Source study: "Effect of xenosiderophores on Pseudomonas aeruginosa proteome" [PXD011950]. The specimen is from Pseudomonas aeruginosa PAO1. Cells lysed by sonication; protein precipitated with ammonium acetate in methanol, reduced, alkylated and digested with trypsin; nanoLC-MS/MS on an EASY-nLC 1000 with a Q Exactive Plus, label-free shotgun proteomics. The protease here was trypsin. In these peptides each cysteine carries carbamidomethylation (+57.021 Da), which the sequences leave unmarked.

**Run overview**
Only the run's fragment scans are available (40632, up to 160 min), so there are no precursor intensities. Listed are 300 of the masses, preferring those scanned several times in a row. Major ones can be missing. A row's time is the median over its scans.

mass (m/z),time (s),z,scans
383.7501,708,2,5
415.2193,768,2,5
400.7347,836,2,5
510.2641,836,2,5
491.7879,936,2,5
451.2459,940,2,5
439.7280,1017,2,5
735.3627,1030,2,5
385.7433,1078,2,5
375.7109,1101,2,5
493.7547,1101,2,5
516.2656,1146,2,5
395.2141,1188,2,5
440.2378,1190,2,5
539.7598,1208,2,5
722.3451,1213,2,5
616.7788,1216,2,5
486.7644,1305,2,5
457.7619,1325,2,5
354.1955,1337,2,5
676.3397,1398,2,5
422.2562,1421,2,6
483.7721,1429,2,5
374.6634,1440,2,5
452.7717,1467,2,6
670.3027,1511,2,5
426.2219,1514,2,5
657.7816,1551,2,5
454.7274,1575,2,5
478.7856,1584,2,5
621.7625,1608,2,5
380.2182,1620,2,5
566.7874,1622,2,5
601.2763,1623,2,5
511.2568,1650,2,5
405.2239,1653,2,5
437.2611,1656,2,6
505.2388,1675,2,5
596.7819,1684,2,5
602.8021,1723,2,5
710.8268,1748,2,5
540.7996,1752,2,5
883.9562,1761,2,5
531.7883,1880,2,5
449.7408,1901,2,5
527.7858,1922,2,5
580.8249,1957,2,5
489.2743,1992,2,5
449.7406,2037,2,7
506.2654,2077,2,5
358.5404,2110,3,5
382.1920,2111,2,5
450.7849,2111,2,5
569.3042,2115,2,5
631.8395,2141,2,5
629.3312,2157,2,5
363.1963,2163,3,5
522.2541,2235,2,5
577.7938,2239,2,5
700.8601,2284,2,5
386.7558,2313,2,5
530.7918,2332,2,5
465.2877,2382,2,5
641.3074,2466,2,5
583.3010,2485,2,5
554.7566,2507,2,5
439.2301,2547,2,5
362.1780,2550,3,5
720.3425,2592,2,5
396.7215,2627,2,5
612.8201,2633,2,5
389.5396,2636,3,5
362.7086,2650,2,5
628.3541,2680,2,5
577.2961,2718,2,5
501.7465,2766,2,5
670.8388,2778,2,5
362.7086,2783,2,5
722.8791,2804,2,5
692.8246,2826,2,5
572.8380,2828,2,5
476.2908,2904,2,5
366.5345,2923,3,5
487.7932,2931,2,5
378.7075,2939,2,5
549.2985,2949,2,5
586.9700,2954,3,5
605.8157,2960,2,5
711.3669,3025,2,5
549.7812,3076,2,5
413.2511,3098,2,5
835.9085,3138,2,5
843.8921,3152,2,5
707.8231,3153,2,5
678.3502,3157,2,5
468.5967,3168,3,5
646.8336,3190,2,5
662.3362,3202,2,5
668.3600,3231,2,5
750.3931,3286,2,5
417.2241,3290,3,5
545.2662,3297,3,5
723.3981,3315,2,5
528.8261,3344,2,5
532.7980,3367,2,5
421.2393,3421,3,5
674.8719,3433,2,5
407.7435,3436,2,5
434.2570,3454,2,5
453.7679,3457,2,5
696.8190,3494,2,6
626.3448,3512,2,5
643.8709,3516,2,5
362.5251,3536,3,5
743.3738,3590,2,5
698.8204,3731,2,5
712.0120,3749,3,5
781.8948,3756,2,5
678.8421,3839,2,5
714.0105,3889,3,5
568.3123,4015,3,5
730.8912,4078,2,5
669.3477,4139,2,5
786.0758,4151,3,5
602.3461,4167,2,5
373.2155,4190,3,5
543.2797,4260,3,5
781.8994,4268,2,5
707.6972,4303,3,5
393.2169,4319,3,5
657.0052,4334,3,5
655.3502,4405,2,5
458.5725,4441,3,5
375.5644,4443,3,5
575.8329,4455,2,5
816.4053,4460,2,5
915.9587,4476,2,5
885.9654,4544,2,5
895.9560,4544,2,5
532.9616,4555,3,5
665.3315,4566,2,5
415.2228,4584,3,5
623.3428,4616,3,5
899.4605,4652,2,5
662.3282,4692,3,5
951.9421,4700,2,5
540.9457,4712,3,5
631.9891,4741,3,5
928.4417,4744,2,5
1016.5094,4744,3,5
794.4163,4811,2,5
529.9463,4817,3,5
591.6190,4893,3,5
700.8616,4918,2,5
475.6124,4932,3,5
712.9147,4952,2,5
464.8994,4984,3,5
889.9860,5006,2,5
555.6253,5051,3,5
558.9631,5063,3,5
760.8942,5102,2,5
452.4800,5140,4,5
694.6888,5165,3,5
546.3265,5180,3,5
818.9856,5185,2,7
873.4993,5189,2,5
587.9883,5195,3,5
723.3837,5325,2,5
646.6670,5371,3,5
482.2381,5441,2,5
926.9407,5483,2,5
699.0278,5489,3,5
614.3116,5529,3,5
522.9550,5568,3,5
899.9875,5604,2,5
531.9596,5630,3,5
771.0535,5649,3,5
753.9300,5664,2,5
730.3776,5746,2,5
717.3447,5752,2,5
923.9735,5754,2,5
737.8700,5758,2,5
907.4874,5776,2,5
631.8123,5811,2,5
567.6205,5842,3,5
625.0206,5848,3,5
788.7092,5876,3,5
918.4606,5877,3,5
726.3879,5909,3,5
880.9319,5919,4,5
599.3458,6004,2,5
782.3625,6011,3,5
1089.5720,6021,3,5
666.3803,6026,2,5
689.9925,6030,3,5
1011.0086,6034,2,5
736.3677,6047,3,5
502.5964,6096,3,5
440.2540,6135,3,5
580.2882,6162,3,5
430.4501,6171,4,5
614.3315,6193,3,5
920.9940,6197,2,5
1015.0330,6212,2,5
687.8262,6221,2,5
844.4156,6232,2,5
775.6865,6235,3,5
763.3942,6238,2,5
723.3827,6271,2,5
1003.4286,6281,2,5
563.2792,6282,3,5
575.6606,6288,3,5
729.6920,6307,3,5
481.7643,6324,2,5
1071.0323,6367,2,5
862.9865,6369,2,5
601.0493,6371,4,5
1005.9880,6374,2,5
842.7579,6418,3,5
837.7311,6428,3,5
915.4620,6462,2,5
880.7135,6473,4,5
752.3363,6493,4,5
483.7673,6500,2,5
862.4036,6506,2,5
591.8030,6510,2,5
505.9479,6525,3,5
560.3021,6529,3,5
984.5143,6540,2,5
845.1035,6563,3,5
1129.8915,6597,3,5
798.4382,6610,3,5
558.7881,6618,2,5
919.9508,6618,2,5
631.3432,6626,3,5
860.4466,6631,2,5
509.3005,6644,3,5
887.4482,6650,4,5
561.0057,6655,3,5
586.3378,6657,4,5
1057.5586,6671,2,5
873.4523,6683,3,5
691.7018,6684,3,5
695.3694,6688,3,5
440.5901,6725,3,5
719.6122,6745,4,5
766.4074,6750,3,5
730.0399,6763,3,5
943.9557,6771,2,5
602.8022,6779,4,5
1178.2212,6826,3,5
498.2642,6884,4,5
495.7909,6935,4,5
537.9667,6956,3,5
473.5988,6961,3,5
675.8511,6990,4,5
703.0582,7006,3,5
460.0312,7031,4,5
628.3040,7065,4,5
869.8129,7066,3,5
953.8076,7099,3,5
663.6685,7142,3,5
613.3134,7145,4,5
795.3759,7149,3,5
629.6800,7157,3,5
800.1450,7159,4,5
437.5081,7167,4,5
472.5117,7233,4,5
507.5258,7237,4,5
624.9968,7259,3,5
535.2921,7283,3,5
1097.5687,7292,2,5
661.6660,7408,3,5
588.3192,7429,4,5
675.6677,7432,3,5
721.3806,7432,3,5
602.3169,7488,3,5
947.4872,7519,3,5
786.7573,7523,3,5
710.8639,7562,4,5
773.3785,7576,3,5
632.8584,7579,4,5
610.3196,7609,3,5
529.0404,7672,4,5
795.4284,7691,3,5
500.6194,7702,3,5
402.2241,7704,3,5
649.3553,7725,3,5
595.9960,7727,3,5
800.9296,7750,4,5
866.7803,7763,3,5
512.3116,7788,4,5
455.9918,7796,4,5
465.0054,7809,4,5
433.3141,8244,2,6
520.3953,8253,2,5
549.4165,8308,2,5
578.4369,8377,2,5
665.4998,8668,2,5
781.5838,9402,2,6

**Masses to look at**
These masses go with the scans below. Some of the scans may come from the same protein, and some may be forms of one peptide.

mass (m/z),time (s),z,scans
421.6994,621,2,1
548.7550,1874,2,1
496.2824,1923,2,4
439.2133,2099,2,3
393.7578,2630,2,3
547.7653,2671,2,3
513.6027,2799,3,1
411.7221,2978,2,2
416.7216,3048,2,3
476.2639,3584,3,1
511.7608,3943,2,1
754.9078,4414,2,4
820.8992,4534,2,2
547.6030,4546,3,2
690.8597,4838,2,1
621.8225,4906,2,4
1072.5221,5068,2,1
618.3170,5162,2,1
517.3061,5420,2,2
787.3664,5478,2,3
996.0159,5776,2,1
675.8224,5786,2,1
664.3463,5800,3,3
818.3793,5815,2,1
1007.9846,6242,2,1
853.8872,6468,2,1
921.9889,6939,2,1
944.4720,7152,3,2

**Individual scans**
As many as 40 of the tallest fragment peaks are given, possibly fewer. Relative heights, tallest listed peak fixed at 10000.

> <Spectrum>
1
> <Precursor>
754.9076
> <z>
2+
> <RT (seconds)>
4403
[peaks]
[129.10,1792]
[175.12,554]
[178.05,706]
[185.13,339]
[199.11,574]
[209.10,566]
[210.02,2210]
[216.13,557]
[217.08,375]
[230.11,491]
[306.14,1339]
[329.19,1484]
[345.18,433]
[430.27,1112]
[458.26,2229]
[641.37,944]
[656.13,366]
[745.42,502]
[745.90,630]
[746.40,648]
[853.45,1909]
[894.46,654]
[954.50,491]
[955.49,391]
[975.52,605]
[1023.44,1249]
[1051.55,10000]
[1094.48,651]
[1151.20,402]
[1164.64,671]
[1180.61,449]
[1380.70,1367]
Assignment: KSELPTPDQALPGR
Estimated probability: 99%
Explained peaks: y10 (1051.55), b4 (458.26), y8 (853.45), y3 (329.19), y13 (1380.70), a4 (430.27), y6 (641.37), y11 (1164.64), prec-NH3 2+ (746.40), prec-H2O 2+ (745.90), b2-NH3 (199.11), b2 (216.13), y1 (175.12), y9 (954.50), b11 (1180.61), b3 (345.18), int. SE (217.08), int. AL (185.13)

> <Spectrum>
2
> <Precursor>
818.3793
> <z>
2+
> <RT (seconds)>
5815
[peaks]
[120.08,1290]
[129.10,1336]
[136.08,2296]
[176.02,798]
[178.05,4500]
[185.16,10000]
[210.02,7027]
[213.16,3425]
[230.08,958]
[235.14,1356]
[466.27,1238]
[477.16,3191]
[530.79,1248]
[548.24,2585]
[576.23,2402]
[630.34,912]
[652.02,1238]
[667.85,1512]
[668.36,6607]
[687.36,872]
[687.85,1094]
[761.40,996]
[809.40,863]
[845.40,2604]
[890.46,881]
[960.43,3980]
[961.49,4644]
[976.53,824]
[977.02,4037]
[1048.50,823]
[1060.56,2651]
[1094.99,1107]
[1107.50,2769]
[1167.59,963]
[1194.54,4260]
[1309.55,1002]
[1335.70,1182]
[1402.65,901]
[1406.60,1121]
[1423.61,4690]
Assignment: VINDSFDSEYFATK
Estimated probability: 99%
Explained peaks: a2 (185.16), y12 (1423.61), y10 (1194.54), y8 (960.43), b2 (213.16), y9 (1107.50), y7 (845.40), imm Y (136.08), y1-H2O (129.10), imm F (120.08), y4 (466.27), y11 (1309.55)

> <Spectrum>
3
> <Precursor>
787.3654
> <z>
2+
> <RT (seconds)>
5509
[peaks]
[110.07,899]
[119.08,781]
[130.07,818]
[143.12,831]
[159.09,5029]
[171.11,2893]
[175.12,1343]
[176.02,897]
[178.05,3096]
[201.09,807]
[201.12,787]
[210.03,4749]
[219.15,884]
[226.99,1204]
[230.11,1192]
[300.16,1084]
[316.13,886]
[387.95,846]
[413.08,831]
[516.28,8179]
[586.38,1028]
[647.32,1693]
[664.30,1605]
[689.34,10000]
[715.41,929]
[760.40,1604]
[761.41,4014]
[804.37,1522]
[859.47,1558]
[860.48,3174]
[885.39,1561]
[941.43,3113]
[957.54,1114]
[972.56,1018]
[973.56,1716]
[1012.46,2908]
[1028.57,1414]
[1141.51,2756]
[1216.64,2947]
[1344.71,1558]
Assignment: VFWEAHDPTQGMR
Estimated probability: 99%
Explained peaks: y6 (689.34), imm W (159.09), y8 (941.43), y9 (1012.46), y10 (1141.51), y11 2+ (664.30), b7 (885.39), y7 (804.37), y1 (175.12), imm H (110.07), a2 (219.15)

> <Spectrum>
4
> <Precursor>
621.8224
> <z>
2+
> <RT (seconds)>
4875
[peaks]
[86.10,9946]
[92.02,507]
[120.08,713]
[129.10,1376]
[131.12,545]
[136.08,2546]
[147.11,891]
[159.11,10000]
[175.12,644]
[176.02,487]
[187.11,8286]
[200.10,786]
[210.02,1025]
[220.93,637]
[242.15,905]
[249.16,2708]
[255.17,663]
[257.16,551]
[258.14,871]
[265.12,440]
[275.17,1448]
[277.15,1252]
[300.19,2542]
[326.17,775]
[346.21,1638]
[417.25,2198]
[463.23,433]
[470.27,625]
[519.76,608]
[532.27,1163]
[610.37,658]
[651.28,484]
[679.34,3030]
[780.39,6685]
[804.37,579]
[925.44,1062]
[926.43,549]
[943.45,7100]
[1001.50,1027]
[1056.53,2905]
Assignment: SVIYTFDAAQK
Estimated probability: 99%
Explained peaks: a2 (159.11), imm L/I (86.10), b2 (187.11), y8 (943.45), y7 (780.39), y6 (679.34), y9 (1056.53), int. IY-CO (249.16), imm Y (136.08), b3 (300.19), y4 (417.25), y3 (346.21), y2 (275.17), y1-H2O (129.10), int. IY (277.15), y5 (532.27), y8-H2O (925.44), y1 (147.11), y2-NH3 (258.14), int. AQ (200.10), imm F (120.08), y9-H2O 2+ (519.76), y2-H2O (257.16), y8-NH3 (926.43), int. YT (265.12), y8-H2O 2+ (463.23)

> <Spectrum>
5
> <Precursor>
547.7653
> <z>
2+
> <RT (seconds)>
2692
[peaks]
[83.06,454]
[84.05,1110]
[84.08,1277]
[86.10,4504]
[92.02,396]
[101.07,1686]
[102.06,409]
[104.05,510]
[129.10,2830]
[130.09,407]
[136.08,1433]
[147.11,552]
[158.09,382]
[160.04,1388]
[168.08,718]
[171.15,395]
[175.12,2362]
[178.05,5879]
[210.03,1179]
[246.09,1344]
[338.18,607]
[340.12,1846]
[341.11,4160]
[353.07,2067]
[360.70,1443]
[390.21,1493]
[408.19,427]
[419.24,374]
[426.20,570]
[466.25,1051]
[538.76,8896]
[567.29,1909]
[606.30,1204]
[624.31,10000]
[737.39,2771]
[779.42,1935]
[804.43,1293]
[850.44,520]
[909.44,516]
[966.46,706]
Assignment: QGGDIGTQYR
Estimated probability: 99%
Explained peaks: y5 (624.31), prec-H2O 2+ (538.76), imm L/I (86.10), b4-NH3 (341.11), y6 (737.39), y1 (175.12), y4 (567.29), b4-H2O (340.12), a1 (101.07), imm Y (136.08), y5-H2O (606.30), imm Q-NH3 (84.05), y3 (466.25), b2-H2O (168.08), y9 (966.46), y2 (338.18), y8 (909.44), a2 (158.09)

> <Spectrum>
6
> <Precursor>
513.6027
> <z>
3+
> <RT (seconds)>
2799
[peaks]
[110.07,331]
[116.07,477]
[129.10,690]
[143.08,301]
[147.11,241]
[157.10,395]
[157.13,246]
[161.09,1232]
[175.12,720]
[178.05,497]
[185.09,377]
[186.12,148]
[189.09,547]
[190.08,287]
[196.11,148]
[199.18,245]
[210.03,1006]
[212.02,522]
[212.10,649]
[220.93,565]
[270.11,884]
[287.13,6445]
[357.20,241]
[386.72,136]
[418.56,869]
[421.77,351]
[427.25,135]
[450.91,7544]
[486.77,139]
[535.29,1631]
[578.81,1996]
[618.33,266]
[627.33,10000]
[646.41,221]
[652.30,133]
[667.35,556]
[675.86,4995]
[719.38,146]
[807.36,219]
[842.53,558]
Assignment: TSPPSPAEREQAIR
Estimated probability: 99%
Explained peaks: y11 2+ (627.33), y12 3+ (450.91), y12 2+ (675.86), y10 2+ (578.81), y9 2+ (535.29), a2 (161.09), y11 3+ (418.56), y1 (175.12), y12-NH3 2+ (667.35), b2 (189.09), int. SP-CO (157.10), int. SP (185.09), y11-H2O 2+ (618.33), y13 2+ (719.38), y8 2+ (486.77), y6 2+ (386.72)

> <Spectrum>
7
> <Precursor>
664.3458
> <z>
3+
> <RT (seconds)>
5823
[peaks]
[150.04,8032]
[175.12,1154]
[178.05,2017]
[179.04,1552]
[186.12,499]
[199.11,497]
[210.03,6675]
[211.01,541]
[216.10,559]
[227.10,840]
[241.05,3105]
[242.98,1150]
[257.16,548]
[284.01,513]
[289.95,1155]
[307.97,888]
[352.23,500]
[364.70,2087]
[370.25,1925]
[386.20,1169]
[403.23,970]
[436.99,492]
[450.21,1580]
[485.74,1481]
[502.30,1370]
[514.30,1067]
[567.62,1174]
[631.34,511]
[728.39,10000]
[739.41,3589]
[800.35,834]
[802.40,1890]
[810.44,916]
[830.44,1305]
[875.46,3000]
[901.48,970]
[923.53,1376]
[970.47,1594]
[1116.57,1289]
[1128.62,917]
Assignment: AGKLPTFDASQFPEVQQK
Estimated probability: 99%
Explained peaks: y6 (728.39), y7 (875.46), y6 2+ (364.70), b4 (370.25), y14-H2O 2+ (802.40), y4 (502.30), b8 (830.44), b11 (1116.57), y3-NH3 (386.20), b9 (901.48), y3 (403.23), b3 (257.16), y5 (631.34), b4-H2O (352.23)

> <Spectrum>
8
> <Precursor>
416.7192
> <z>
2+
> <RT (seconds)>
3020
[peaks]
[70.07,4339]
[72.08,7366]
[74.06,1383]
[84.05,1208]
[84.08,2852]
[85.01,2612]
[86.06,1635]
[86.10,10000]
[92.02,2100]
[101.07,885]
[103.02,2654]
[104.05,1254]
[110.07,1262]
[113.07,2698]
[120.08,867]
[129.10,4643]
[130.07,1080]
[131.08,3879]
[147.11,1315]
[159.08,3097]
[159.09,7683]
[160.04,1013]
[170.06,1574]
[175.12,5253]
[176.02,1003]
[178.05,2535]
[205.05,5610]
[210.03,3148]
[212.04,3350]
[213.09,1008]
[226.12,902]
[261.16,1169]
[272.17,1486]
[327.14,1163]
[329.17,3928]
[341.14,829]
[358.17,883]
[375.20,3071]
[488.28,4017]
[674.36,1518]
Assignment: GTWLNNK
Estimated probability: 99%
Explained peaks: imm L/I (86.10), imm W (159.09), y1-H2O (129.10), y4 (488.28), y5-NH3 2+ (329.17), a2 (131.08), b2 (159.08), y3 (375.20), imm K-NH3 (84.08), y5 (674.36), imm T (74.06), y1 (147.11), y2 (261.16), b3-H2O (327.14), y3-NH3 (358.17)

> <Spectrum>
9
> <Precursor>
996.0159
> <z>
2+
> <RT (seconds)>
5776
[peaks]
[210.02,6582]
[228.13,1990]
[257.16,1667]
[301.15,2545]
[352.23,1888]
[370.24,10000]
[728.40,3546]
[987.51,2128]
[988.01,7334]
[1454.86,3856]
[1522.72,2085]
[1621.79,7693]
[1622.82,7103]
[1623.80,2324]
Same neutral mass as scan 7, in a different charge state. The peaks in common include that scan's b3, b4 and y6.
Assignment: AGKLPTFDASQFPEVQQK
Estimated probability: 60%
Explained peaks: b4 (370.24), y14 (1621.79), y6 (728.40), prec-NH3 2+ (987.51), int. VQ (228.13), b4-H2O (352.23), b3 (257.16)

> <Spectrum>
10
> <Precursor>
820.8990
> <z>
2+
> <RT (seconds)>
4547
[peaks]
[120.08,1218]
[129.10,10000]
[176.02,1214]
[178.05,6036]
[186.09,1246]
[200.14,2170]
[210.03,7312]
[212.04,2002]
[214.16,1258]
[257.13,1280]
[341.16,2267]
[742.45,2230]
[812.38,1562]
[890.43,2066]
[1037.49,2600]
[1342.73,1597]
Assignment: FSQQLFGHVQQHQG
Estimated probability: 60%
Explained peaks: y9 (1037.49), y3 (341.16), y8 (890.43), prec-NH3 2+ (812.38), y2-H2O (186.09), imm F (120.08)

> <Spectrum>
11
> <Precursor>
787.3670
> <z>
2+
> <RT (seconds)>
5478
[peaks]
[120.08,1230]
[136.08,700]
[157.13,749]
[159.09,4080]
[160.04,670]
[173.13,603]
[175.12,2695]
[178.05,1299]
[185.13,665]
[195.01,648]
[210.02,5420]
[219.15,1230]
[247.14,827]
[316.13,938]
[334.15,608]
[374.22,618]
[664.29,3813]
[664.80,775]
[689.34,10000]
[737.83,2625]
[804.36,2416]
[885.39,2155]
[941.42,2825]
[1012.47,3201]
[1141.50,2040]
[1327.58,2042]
The same precursor as scan 3. The peaks in common include scan 3's b7, y1, y6, y7, y8, y9, y10 and y11 2+.
Assignment: VFWEAHDPTQGMR
Estimated probability: 99%
Explained peaks: y6 (689.34), imm W (159.09), y11 2+ (664.29), y9 (1012.47), y8 (941.42), y1 (175.12), y12 2+ (737.83), y7 (804.36), b7 (885.39), y11 (1327.58), y10 (1141.50), imm F (120.08), a2 (219.15), int. WE (316.13), b2 (247.14), int. FW (334.15)

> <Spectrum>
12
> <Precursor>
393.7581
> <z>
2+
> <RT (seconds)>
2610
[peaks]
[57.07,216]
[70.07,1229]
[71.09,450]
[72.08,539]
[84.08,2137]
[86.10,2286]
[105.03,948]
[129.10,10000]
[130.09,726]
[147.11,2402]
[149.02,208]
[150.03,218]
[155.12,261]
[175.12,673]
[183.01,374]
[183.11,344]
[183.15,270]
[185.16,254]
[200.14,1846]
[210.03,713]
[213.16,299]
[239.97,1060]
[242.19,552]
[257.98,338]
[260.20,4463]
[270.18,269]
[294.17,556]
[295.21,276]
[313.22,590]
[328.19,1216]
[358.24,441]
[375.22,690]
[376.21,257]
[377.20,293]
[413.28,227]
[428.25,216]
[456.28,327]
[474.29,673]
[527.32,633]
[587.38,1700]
Assignment: AKIVDIK
Estimated probability: 90%
Explained peaks: y1-H2O (129.10), y2 (260.20), y1 (147.11), imm L/I (86.10), imm K-NH3 (84.08), b2 (200.14), y5 (587.38), int. IVD (328.19), y1-NH3 (130.09), y3 (375.22), y4 (474.29), b5 (527.32), b3 (313.22), y2-H2O (242.19), imm V (72.08), y6 2+ (358.24), b2-NH3 (183.11), y4-H2O (456.28), int. IV (213.16), b3-H2O (295.21), int. IV-CO (185.16)

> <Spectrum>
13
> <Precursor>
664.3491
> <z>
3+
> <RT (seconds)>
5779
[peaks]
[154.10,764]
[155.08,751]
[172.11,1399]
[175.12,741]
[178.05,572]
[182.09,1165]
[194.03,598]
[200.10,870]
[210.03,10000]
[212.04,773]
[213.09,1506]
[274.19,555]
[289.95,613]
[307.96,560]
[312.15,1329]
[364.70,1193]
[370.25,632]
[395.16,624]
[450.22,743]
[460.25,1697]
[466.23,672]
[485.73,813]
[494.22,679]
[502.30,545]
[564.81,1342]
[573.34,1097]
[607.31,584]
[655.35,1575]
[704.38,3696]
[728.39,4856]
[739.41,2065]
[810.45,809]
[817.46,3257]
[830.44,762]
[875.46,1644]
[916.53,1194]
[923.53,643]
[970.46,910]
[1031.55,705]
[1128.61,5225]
Same precursor as scan 7. Recurring here: scan 7's b4, b8, y4, y6, y6 2+ and y7.
Assignment: AGKLPTFDASQFPEVQQK
Estimated probability: 90%
Explained peaks: y6 (728.39), y7 (875.46), y6 2+ (364.70), b8 (830.44), b4 (370.25), y4 (502.30)

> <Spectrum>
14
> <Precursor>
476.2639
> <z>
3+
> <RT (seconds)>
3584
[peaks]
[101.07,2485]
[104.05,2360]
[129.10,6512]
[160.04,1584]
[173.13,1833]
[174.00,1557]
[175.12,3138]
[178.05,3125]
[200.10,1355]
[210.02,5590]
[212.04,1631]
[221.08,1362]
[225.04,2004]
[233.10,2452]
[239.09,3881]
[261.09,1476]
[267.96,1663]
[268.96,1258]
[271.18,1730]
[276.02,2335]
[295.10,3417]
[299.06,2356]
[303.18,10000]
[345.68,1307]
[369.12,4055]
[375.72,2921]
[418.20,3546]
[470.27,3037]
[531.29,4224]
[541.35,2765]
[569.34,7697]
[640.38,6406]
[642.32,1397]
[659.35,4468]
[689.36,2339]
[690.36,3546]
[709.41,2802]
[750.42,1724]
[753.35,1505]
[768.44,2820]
Assignment: IREAVAQQLDQR
Estimated probability: 99%
Explained peaks: y2 (303.18), b5 (569.34), b6 (640.38), y5 (659.35), y4 (531.29), y3 (418.20), y1 (175.12), b4 (470.27), b7-H2O 2+ (375.72), b7 (768.44), a5 (541.35), imm Q (101.07), b7-H2O (750.42), y5-NH3 (642.32), int. AQ (200.10)

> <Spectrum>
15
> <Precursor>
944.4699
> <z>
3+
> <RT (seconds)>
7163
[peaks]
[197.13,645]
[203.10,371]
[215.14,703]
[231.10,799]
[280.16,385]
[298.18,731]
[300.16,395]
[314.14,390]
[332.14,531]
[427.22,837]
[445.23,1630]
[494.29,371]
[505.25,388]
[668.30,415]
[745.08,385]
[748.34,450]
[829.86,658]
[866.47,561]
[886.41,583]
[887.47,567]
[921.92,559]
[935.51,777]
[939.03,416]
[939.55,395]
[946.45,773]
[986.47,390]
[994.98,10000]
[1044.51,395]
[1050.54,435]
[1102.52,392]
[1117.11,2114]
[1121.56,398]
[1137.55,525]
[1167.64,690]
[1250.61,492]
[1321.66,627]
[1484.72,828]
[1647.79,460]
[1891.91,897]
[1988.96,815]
Assignment: ITTEIADVPPFYYAEAYHQQYLAK
Estimated probability: 99%
Explained peaks: y16 2+ (994.98), b4 (445.23), y15 (1891.91), b4-H2O (427.22), y12 (1484.72), y16 (1988.96), int. TE (231.10), y15 2+ (946.45), b3-H2O (298.18), b2 (215.14), b2-H2O (197.13), y11 (1321.66), y7 (887.47), int. TTE (332.14), y19 2+ (1137.55), y10 (1250.61), y13 (1647.79), y8 (1050.54), int. PPFYY (668.30), y9 (1121.56), int. IAD (300.16), y17 2+ (1044.51), int. TTE-H2O (314.14), y16-NH3 2+ (986.47), int. PPFY (505.25), y4 (494.29), int. TT (203.10)

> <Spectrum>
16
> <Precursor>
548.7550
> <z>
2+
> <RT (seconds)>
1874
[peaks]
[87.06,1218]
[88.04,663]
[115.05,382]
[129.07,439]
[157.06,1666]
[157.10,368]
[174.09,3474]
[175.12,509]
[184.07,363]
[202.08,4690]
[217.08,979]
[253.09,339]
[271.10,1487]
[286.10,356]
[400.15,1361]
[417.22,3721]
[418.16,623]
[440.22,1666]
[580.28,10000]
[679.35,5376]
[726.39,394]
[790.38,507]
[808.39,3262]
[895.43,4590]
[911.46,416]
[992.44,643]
Assignment: NSSEVYGNAR
Estimated probability: 99%
Explained peaks: y5 (580.28), y6 (679.35), b2 (202.08), y8 (895.43), y4 (417.22), a2 (174.09), y7 (808.39), b3-H2O (271.10), b4-H2O (400.15), a1 (87.06), int. SE (217.08), b4 (418.16), y1 (175.12), y7-H2O (790.38), b2-H2O (184.07)

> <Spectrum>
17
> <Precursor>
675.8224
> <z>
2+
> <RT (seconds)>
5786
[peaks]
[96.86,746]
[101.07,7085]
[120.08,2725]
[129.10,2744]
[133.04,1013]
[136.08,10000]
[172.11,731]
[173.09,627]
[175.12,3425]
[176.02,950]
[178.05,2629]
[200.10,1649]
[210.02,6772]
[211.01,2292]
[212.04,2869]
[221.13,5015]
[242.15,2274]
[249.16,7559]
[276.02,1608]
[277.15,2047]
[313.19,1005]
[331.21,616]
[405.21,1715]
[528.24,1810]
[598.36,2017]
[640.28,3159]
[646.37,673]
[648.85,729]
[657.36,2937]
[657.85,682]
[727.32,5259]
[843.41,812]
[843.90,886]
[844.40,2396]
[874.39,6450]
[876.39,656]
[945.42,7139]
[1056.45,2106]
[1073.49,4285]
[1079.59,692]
Assignment: none found
Some peaks fit a peptide that may have been co-isolated: YLQAFSGYMNR/2 at m/z 675.32, with y1 (175.12), b2 (277.15), b3 (405.21), y5 (640.28), y6 (727.32), y7 (874.39), y8 (945.42), y9 (1073.49)

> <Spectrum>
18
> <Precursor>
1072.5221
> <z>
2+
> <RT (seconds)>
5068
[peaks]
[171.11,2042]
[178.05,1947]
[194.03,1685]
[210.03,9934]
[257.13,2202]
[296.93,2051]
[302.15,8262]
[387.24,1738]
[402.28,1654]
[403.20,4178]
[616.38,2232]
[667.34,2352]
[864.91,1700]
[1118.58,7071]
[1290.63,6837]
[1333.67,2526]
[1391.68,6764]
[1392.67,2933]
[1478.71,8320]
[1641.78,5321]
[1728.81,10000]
Assignment: unassigned

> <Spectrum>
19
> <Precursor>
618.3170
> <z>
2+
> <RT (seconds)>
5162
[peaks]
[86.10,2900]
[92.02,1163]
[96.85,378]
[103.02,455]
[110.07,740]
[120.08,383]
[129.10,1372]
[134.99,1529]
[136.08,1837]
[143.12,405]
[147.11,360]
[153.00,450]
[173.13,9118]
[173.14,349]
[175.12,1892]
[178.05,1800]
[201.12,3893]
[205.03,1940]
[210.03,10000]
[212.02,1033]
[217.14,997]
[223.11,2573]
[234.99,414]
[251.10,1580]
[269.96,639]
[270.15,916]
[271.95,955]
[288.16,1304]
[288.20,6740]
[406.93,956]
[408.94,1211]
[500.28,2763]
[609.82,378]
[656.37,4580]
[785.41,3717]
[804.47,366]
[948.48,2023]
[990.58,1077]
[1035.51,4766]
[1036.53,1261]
Assignment: SISYEGVPDIR
Estimated probability: 99%
Explained peaks: a2 (173.13), y2 (288.20), y9 (1035.51), y6 (656.37), b2 (201.12), y7 (785.41), imm L/I (86.10), y4 (500.28), int. SY-CO (223.11), y8 (948.48), y1 (175.12), imm Y (136.08), int. SY (251.10), b3 (288.16), b3-H2O (270.15)

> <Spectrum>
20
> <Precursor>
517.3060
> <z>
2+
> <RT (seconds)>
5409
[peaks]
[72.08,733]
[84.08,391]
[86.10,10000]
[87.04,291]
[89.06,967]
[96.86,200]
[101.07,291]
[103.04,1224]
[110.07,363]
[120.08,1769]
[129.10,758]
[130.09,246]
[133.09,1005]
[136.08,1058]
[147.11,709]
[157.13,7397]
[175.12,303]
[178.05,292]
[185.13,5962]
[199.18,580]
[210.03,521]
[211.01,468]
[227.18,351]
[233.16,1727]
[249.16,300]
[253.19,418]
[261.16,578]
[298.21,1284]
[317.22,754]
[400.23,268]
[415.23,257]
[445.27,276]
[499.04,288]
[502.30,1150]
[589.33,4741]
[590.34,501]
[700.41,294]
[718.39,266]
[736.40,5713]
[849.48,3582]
Assignment: ALLFSGQGLK
Estimated probability: 99%
Explained peaks: imm L/I (86.10), a2 (157.13), b2 (185.13), y7 (736.40), b6 (589.33), y8 (849.48), imm F (120.08), int. LF-CO (233.16), b3 (298.21), y5 (502.30), y1-H2O (129.10), y3 (317.22), y1 (147.11), int. LL-CO (199.18), int. LF (261.16), imm K-NH3 (84.08), int. LL (227.18), imm Q (101.07), y7-H2O (718.39), y1-NH3 (130.09)

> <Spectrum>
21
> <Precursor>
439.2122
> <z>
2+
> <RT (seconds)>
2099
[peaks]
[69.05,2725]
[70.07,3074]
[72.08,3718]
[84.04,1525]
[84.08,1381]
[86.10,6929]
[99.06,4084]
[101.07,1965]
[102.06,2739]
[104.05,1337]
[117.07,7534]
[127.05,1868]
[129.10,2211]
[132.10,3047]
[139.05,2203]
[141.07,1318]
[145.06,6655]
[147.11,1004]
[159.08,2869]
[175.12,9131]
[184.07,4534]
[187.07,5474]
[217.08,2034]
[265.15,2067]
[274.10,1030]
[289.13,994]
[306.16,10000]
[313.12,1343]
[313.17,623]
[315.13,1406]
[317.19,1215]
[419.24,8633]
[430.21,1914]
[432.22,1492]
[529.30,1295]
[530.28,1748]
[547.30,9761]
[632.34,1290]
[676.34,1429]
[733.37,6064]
Assignment: GSGEQIMR
Estimated probability: 99%
Explained peaks: y2 (306.16), y4 (547.30), y1 (175.12), y3 (419.24), a2 (117.07), imm L/I (86.10), b2 (145.06), y6 (733.37), int. GE (187.07), b3-H2O (184.07), int. GE-CO (159.08), imm E (102.06), imm Q (101.07), prec-H2O 2+ (430.21), b2-H2O (127.05), y4-NH3 (530.28), imm E-H2O (84.04), y5 (676.34), int. GEQ (315.13), b4-H2O (313.12), imm M (104.05), int. SGE (274.10), y2-NH3 (289.13)

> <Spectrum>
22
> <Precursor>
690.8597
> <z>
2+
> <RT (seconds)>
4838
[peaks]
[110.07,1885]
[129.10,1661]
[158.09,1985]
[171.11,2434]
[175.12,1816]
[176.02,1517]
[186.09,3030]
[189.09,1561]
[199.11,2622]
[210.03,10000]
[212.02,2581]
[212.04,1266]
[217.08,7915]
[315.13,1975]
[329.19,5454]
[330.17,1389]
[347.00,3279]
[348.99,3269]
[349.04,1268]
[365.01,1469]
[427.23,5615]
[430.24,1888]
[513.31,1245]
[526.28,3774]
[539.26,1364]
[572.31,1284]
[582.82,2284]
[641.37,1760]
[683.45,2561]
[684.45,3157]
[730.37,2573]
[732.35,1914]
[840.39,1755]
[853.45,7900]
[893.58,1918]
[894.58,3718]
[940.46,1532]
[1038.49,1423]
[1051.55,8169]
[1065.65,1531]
Compared with scan 1, this peptide measures about 128.10 Da lighter. Recurring here: that scan's y1, y3, y6, y8 and y10. Shifted by that mass: that scan's b3 to 217.08 (b2 here), b4 to 330.17 (b3 here).
Assignment: SELPTPDQALPGR
Estimated probability: 99%
Explained peaks: y10 (1051.55), b2 (217.08), y8 (853.45), y8 2+ (427.23), y3 (329.19), y10 2+ (526.28), int. PT (199.11), int. PT-CO (171.11), y11 2+ (582.82), y1-NH3 (158.09), int. DQA (315.13), y1 (175.12), y6 (641.37), a2 (189.09), b3 (330.17), y5 (513.31)

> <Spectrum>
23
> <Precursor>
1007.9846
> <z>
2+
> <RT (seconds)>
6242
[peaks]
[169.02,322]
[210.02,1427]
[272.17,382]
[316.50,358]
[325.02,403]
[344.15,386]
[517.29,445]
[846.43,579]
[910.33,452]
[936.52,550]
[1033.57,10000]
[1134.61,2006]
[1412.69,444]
Assignment: GTDDLTDYTPPPEEVLPR
Estimated probability: 90%
Explained peaks: y9 (1033.57), y10 (1134.61), y8 (936.52), y9 2+ (517.29), y12 (1412.69), y2 (272.17)

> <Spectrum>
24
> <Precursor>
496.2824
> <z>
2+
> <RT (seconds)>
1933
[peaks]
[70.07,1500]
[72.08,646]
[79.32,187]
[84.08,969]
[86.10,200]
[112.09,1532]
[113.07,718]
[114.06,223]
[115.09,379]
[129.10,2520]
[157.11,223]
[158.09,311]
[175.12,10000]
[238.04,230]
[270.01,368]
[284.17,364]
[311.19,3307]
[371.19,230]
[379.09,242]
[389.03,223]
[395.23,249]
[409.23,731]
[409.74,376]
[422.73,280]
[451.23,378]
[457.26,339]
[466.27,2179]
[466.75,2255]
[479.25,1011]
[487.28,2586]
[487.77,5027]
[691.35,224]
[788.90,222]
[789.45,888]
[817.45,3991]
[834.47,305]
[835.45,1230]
Assignment: no confident match

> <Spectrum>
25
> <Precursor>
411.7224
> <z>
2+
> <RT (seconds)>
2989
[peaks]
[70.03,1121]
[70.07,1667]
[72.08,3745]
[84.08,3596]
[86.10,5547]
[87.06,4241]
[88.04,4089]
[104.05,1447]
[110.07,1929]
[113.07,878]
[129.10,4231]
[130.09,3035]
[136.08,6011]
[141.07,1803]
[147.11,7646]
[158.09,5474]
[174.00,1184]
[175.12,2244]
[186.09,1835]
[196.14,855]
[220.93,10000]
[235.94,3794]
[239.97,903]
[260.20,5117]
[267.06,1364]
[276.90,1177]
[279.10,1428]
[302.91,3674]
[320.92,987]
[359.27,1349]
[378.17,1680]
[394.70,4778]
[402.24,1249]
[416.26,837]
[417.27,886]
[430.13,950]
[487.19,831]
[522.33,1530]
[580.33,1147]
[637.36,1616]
Assignment: NADYVLK
Estimated probability: 99%
Explained peaks: y1 (147.11), imm Y (136.08), imm L/I (86.10), a2 (158.09), y2 (260.20), a1 (87.06), y1-H2O (129.10), imm D (88.04), imm V (72.08), imm K-NH3 (84.08), y1-NH3 (130.09), b2 (186.09), int. DYV (378.17), y5 (637.36), y4 (522.33), int. DY (279.10), y3 (359.27)

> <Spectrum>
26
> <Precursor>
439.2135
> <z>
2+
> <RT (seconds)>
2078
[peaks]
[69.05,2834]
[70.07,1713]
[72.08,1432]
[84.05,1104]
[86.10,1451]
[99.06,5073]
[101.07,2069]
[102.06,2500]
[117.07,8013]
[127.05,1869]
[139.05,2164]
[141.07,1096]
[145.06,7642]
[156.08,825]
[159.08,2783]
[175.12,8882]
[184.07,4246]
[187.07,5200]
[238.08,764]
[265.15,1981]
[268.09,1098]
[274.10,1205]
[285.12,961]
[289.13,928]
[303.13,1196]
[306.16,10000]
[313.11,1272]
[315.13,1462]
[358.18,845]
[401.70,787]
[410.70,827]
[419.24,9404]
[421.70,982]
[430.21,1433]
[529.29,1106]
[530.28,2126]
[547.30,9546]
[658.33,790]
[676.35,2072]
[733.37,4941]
The same precursor as scan 21 and at about the same time. The peaks in common include that scan's b2, y1, y2, y3, y4, y5 and y6.
Assignment: GSGEQIMR
Estimated probability: 99%
Explained peaks: y2 (306.16), y4 (547.30), y3 (419.24), y1 (175.12), a2 (117.07), b2 (145.06), int. GE (187.07), y6 (733.37), b3-H2O (184.07), int. GE-CO (159.08), imm E (102.06), y4-NH3 (530.28), y5 (676.35), imm Q (101.07), b2-H2O (127.05), int. GEQ (315.13), imm L/I (86.10), prec-H2O 2+ (430.21), b4-H2O (313.11), int. SGE (274.10), y4-H2O (529.29), imm E-H2O (84.05), y2-NH3 (289.13), y6-H2O 2+ (358.18), y7 2+ (410.70), y5-H2O (658.33), y7-H2O 2+ (401.70)

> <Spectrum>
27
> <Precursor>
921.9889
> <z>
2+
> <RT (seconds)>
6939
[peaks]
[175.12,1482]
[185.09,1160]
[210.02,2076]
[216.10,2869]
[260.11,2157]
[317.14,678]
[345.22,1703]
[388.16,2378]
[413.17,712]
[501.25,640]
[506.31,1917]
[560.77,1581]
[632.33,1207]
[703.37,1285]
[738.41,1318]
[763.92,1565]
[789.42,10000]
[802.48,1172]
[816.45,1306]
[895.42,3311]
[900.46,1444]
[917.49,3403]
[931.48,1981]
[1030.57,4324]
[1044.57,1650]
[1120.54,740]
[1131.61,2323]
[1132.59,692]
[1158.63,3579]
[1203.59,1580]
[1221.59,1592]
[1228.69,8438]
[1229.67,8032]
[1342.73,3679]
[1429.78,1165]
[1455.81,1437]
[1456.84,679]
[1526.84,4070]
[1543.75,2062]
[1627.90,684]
Assignment: SQTPSLAQLQPADAFLR
Estimated probability: 99%
Explained peaks: y7 (789.42), y11 (1229.67), y9 (1030.57), y14 (1526.84), y12 (1342.73), y10 (1158.63), y8 (917.49), b2 (216.10), y4 (506.31), y14 2+ (763.92), y1 (175.12), y8-NH3 (900.46), y13 (1429.78), int. PS (185.09), y15 (1627.90), b3 (317.14)

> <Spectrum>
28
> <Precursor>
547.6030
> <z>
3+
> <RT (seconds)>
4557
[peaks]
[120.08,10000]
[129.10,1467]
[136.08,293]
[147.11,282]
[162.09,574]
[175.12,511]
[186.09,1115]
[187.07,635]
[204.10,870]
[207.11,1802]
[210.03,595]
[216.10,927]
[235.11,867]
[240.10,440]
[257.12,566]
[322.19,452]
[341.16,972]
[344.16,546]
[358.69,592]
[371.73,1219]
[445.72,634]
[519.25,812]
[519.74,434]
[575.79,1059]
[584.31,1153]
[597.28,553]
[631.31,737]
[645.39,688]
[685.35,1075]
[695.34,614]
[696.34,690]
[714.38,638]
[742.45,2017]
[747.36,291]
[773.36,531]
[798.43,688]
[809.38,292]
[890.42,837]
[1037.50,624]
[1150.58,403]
Assignment: FSQQLFGHVQQHQG
Estimated probability: 99%
Explained peaks: imm F (120.08), a2 (207.11), y2-H2O (186.09), y10 2+ (575.79), y3 (341.16), int. SQ (216.10), y2 (204.10), b2 (235.11), y8 (890.42), y9 2+ (519.25), y11-NH3 2+ (631.31), y6 (696.34), y2-NH3 (187.07), y8 2+ (445.72), y9 (1037.50), y12-NH3 2+ (695.34), int. QQ (257.12), y5 (597.28), int. SQQ (344.16), y10 (1150.58), y13 2+ (747.36)

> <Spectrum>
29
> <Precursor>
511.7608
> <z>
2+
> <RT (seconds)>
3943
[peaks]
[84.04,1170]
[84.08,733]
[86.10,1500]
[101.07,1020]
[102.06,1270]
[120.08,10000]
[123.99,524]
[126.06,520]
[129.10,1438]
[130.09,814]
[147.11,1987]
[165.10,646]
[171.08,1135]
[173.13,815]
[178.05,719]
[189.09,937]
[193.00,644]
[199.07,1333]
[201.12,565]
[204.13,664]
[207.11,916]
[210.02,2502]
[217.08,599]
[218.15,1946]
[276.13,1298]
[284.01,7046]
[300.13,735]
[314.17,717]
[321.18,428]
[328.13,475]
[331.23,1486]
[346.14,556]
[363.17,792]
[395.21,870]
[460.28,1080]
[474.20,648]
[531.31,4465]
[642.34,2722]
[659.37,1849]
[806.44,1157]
Assignment: ESFQAELAK
Estimated probability: 99%
Explained peaks: imm F (120.08), y5 (531.31), y6-NH3 (642.34), y1 (147.11), y2 (218.15), y6 (659.37), imm L/I (86.10), y3 (331.23), y1-H2O (129.10), b2-H2O (199.07), int. FQ (276.13), a1 (102.06), imm E-H2O (84.04), y7 (806.44), y4 (460.28), imm Q (101.07), a2 (189.09), y7-NH3 2+ (395.21), y1-NH3 (130.09), int. SFQ (363.17), imm K-NH3 (84.08), int. AEL (314.17), b4-H2O (474.20), b2 (217.08), y2-NH3 (201.12), b3-H2O (346.14), y6-H2O 2+ (321.18)

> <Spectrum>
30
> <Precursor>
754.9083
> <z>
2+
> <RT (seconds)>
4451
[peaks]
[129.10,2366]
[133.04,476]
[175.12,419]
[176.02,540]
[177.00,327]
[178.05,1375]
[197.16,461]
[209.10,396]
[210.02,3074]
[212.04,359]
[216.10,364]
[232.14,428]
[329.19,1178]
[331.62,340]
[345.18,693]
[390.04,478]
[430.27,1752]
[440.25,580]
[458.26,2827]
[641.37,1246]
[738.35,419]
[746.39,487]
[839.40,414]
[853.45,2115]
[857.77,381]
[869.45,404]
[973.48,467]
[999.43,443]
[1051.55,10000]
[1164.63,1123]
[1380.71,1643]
The same precursor as scan 1. The peaks in common include scan 1's b4, y1, y3, y6, y8, y10, y11 and y13.
Assignment: KSELPTPDQALPGR
Estimated probability: 99%
Explained peaks: y10 (1051.55), b4 (458.26), y8 (853.45), a4 (430.27), y13 (1380.71), y6 (641.37), y3 (329.19), y11 (1164.63), b3 (345.18), b4-H2O (440.25), prec-NH3 2+ (746.39), y2 (232.14), y1 (175.12)

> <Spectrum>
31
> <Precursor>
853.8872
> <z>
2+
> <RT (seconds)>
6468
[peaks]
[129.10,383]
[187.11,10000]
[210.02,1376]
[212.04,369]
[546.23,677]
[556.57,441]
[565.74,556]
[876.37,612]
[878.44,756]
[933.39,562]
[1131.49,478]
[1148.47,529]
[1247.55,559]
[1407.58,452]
Assignment: NPNGYCGLGGTGVCLPA
Estimated probability: 90%
Explained peaks: y2 (187.11), b5 (546.23), b8 (876.37), b9 (933.39), b13 (1247.55), b12 (1148.47), b14 (1407.58)

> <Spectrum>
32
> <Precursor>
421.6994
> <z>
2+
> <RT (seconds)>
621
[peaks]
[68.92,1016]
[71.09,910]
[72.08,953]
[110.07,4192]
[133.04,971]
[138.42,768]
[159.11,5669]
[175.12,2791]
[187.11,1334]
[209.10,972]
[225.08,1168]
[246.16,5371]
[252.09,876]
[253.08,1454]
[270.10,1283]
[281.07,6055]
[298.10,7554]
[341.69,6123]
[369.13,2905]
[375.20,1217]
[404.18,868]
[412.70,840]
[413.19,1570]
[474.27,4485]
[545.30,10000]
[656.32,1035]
Assignment: CHAVEAR
Estimated probability: 99%
Explained peaks: y5 (545.30), b2 (298.10), y6 2+ (341.69), y2 (246.16), y4 (474.27), imm H (110.07), b3 (369.13), y1 (175.12), prec-NH3 2+ (413.19), a2 (270.10), y3 (375.20), int. HA (209.10), a1 (133.04), imm V (72.08), prec-H2O 2+ (412.70)

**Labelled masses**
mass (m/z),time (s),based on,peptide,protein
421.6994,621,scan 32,CHAVEAR,ATP-grasp domain-containing protein (Q9I2X3)
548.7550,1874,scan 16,NSSEVYGNAR,glpK2
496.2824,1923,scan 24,unassigned,-
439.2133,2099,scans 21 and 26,GSGEQIMR,DUF4136 domain-containing protein (Q9HV15)
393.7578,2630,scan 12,AKIVDIK,-
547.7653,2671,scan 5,QGGDIGTQYR,msrA
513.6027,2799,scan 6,TSPPSPAEREQAIR,DUF4136 domain-containing protein (Q9HV15)
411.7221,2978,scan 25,NADYVLK,ATP-grasp domain-containing protein (Q9I2X3)
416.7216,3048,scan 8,GTWLNNK,ATP-grasp domain-containing protein (Q9I2X3)
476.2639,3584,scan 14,IREAVAQQLDQR,DUF4136 domain-containing protein (Q9HV15)
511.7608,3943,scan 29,ESFQAELAK,msrA
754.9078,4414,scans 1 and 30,KSELPTPDQALPGR,msrA
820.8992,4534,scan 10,FSQQLFGHVQQHQG (uncertain),"ATP-grasp domain-containing protein (Q9I2X3), if the peptide is right"
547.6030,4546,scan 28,FSQQLFGHVQQHQG,ATP-grasp domain-containing protein (Q9I2X3)
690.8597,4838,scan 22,SELPTPDQALPGR,msrA
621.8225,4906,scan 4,SVIYTFDAAQK,msrA
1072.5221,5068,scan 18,unassigned,-
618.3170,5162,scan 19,SISYEGVPDIR,ATP-grasp domain-containing protein (Q9I2X3)
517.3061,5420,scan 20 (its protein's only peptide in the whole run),ALLFSGQGLK,Outer membrane protein assembly factor BamE domain-containing protein (Q9HU75) (rests on one peptide)
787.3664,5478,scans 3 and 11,VFWEAHDPTQGMR,msrA
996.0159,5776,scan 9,AGKLPTFDASQFPEVQQK (uncertain),"Probable amino acid permease (Q9HXZ0), if the peptide is right"
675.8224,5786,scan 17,unassigned,-
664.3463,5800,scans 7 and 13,AGKLPTFDASQFPEVQQK,Probable amino acid permease (Q9HXZ0)
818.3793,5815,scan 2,VINDSFDSEYFATK,glpK2
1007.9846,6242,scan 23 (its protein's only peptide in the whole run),GTDDLTDYTPPPEEVLPR,Tle cognate immunity protein 4 C-terminal domain-containing protein (Q9HYC1) (rests on one peptide)
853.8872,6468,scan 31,NPNGYCGLGGTGVCLPA,msrA
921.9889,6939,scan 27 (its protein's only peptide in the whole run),SQTPSLAQLQPADAFLR,gcvP (rests on one peptide)
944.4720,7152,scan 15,ITTEIADVPPFYYAEAYHQQYLAK,msrA

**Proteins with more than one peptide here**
- Scans 1, 3, 4, 5, 11, 15, 22, 29, 30 and 31: 8 peptides of Peptide methionine sulfoxide reductase MsrA (msrA, Q9HUF1). These scans cover residues 11-24, 120-153, 161-169 and 175-215 of its 215 residues.
- Scans 2 and 16: 2 peptides of Glycerol kinase 2 (glpK2, Q51390). These scans cover residues 223-232 and 326-339 of its 505 residues.
- Scans 6, 14, 21 and 26: 3 peptides of DUF4136 domain-containing protein (PA4793, Q9HV15). These scans cover residues 63-74 and 153-174 of its 187 residues.
- Scans 8, 19, 25, 28 and 32: 5 peptides of ATP-grasp domain-containing protein (PA1766, Q9I2X3). These scans cover residues 22-28, 153-163, 208-214, 289-295 and 314-327 of its 327 residues. Scan 10 may belong here too.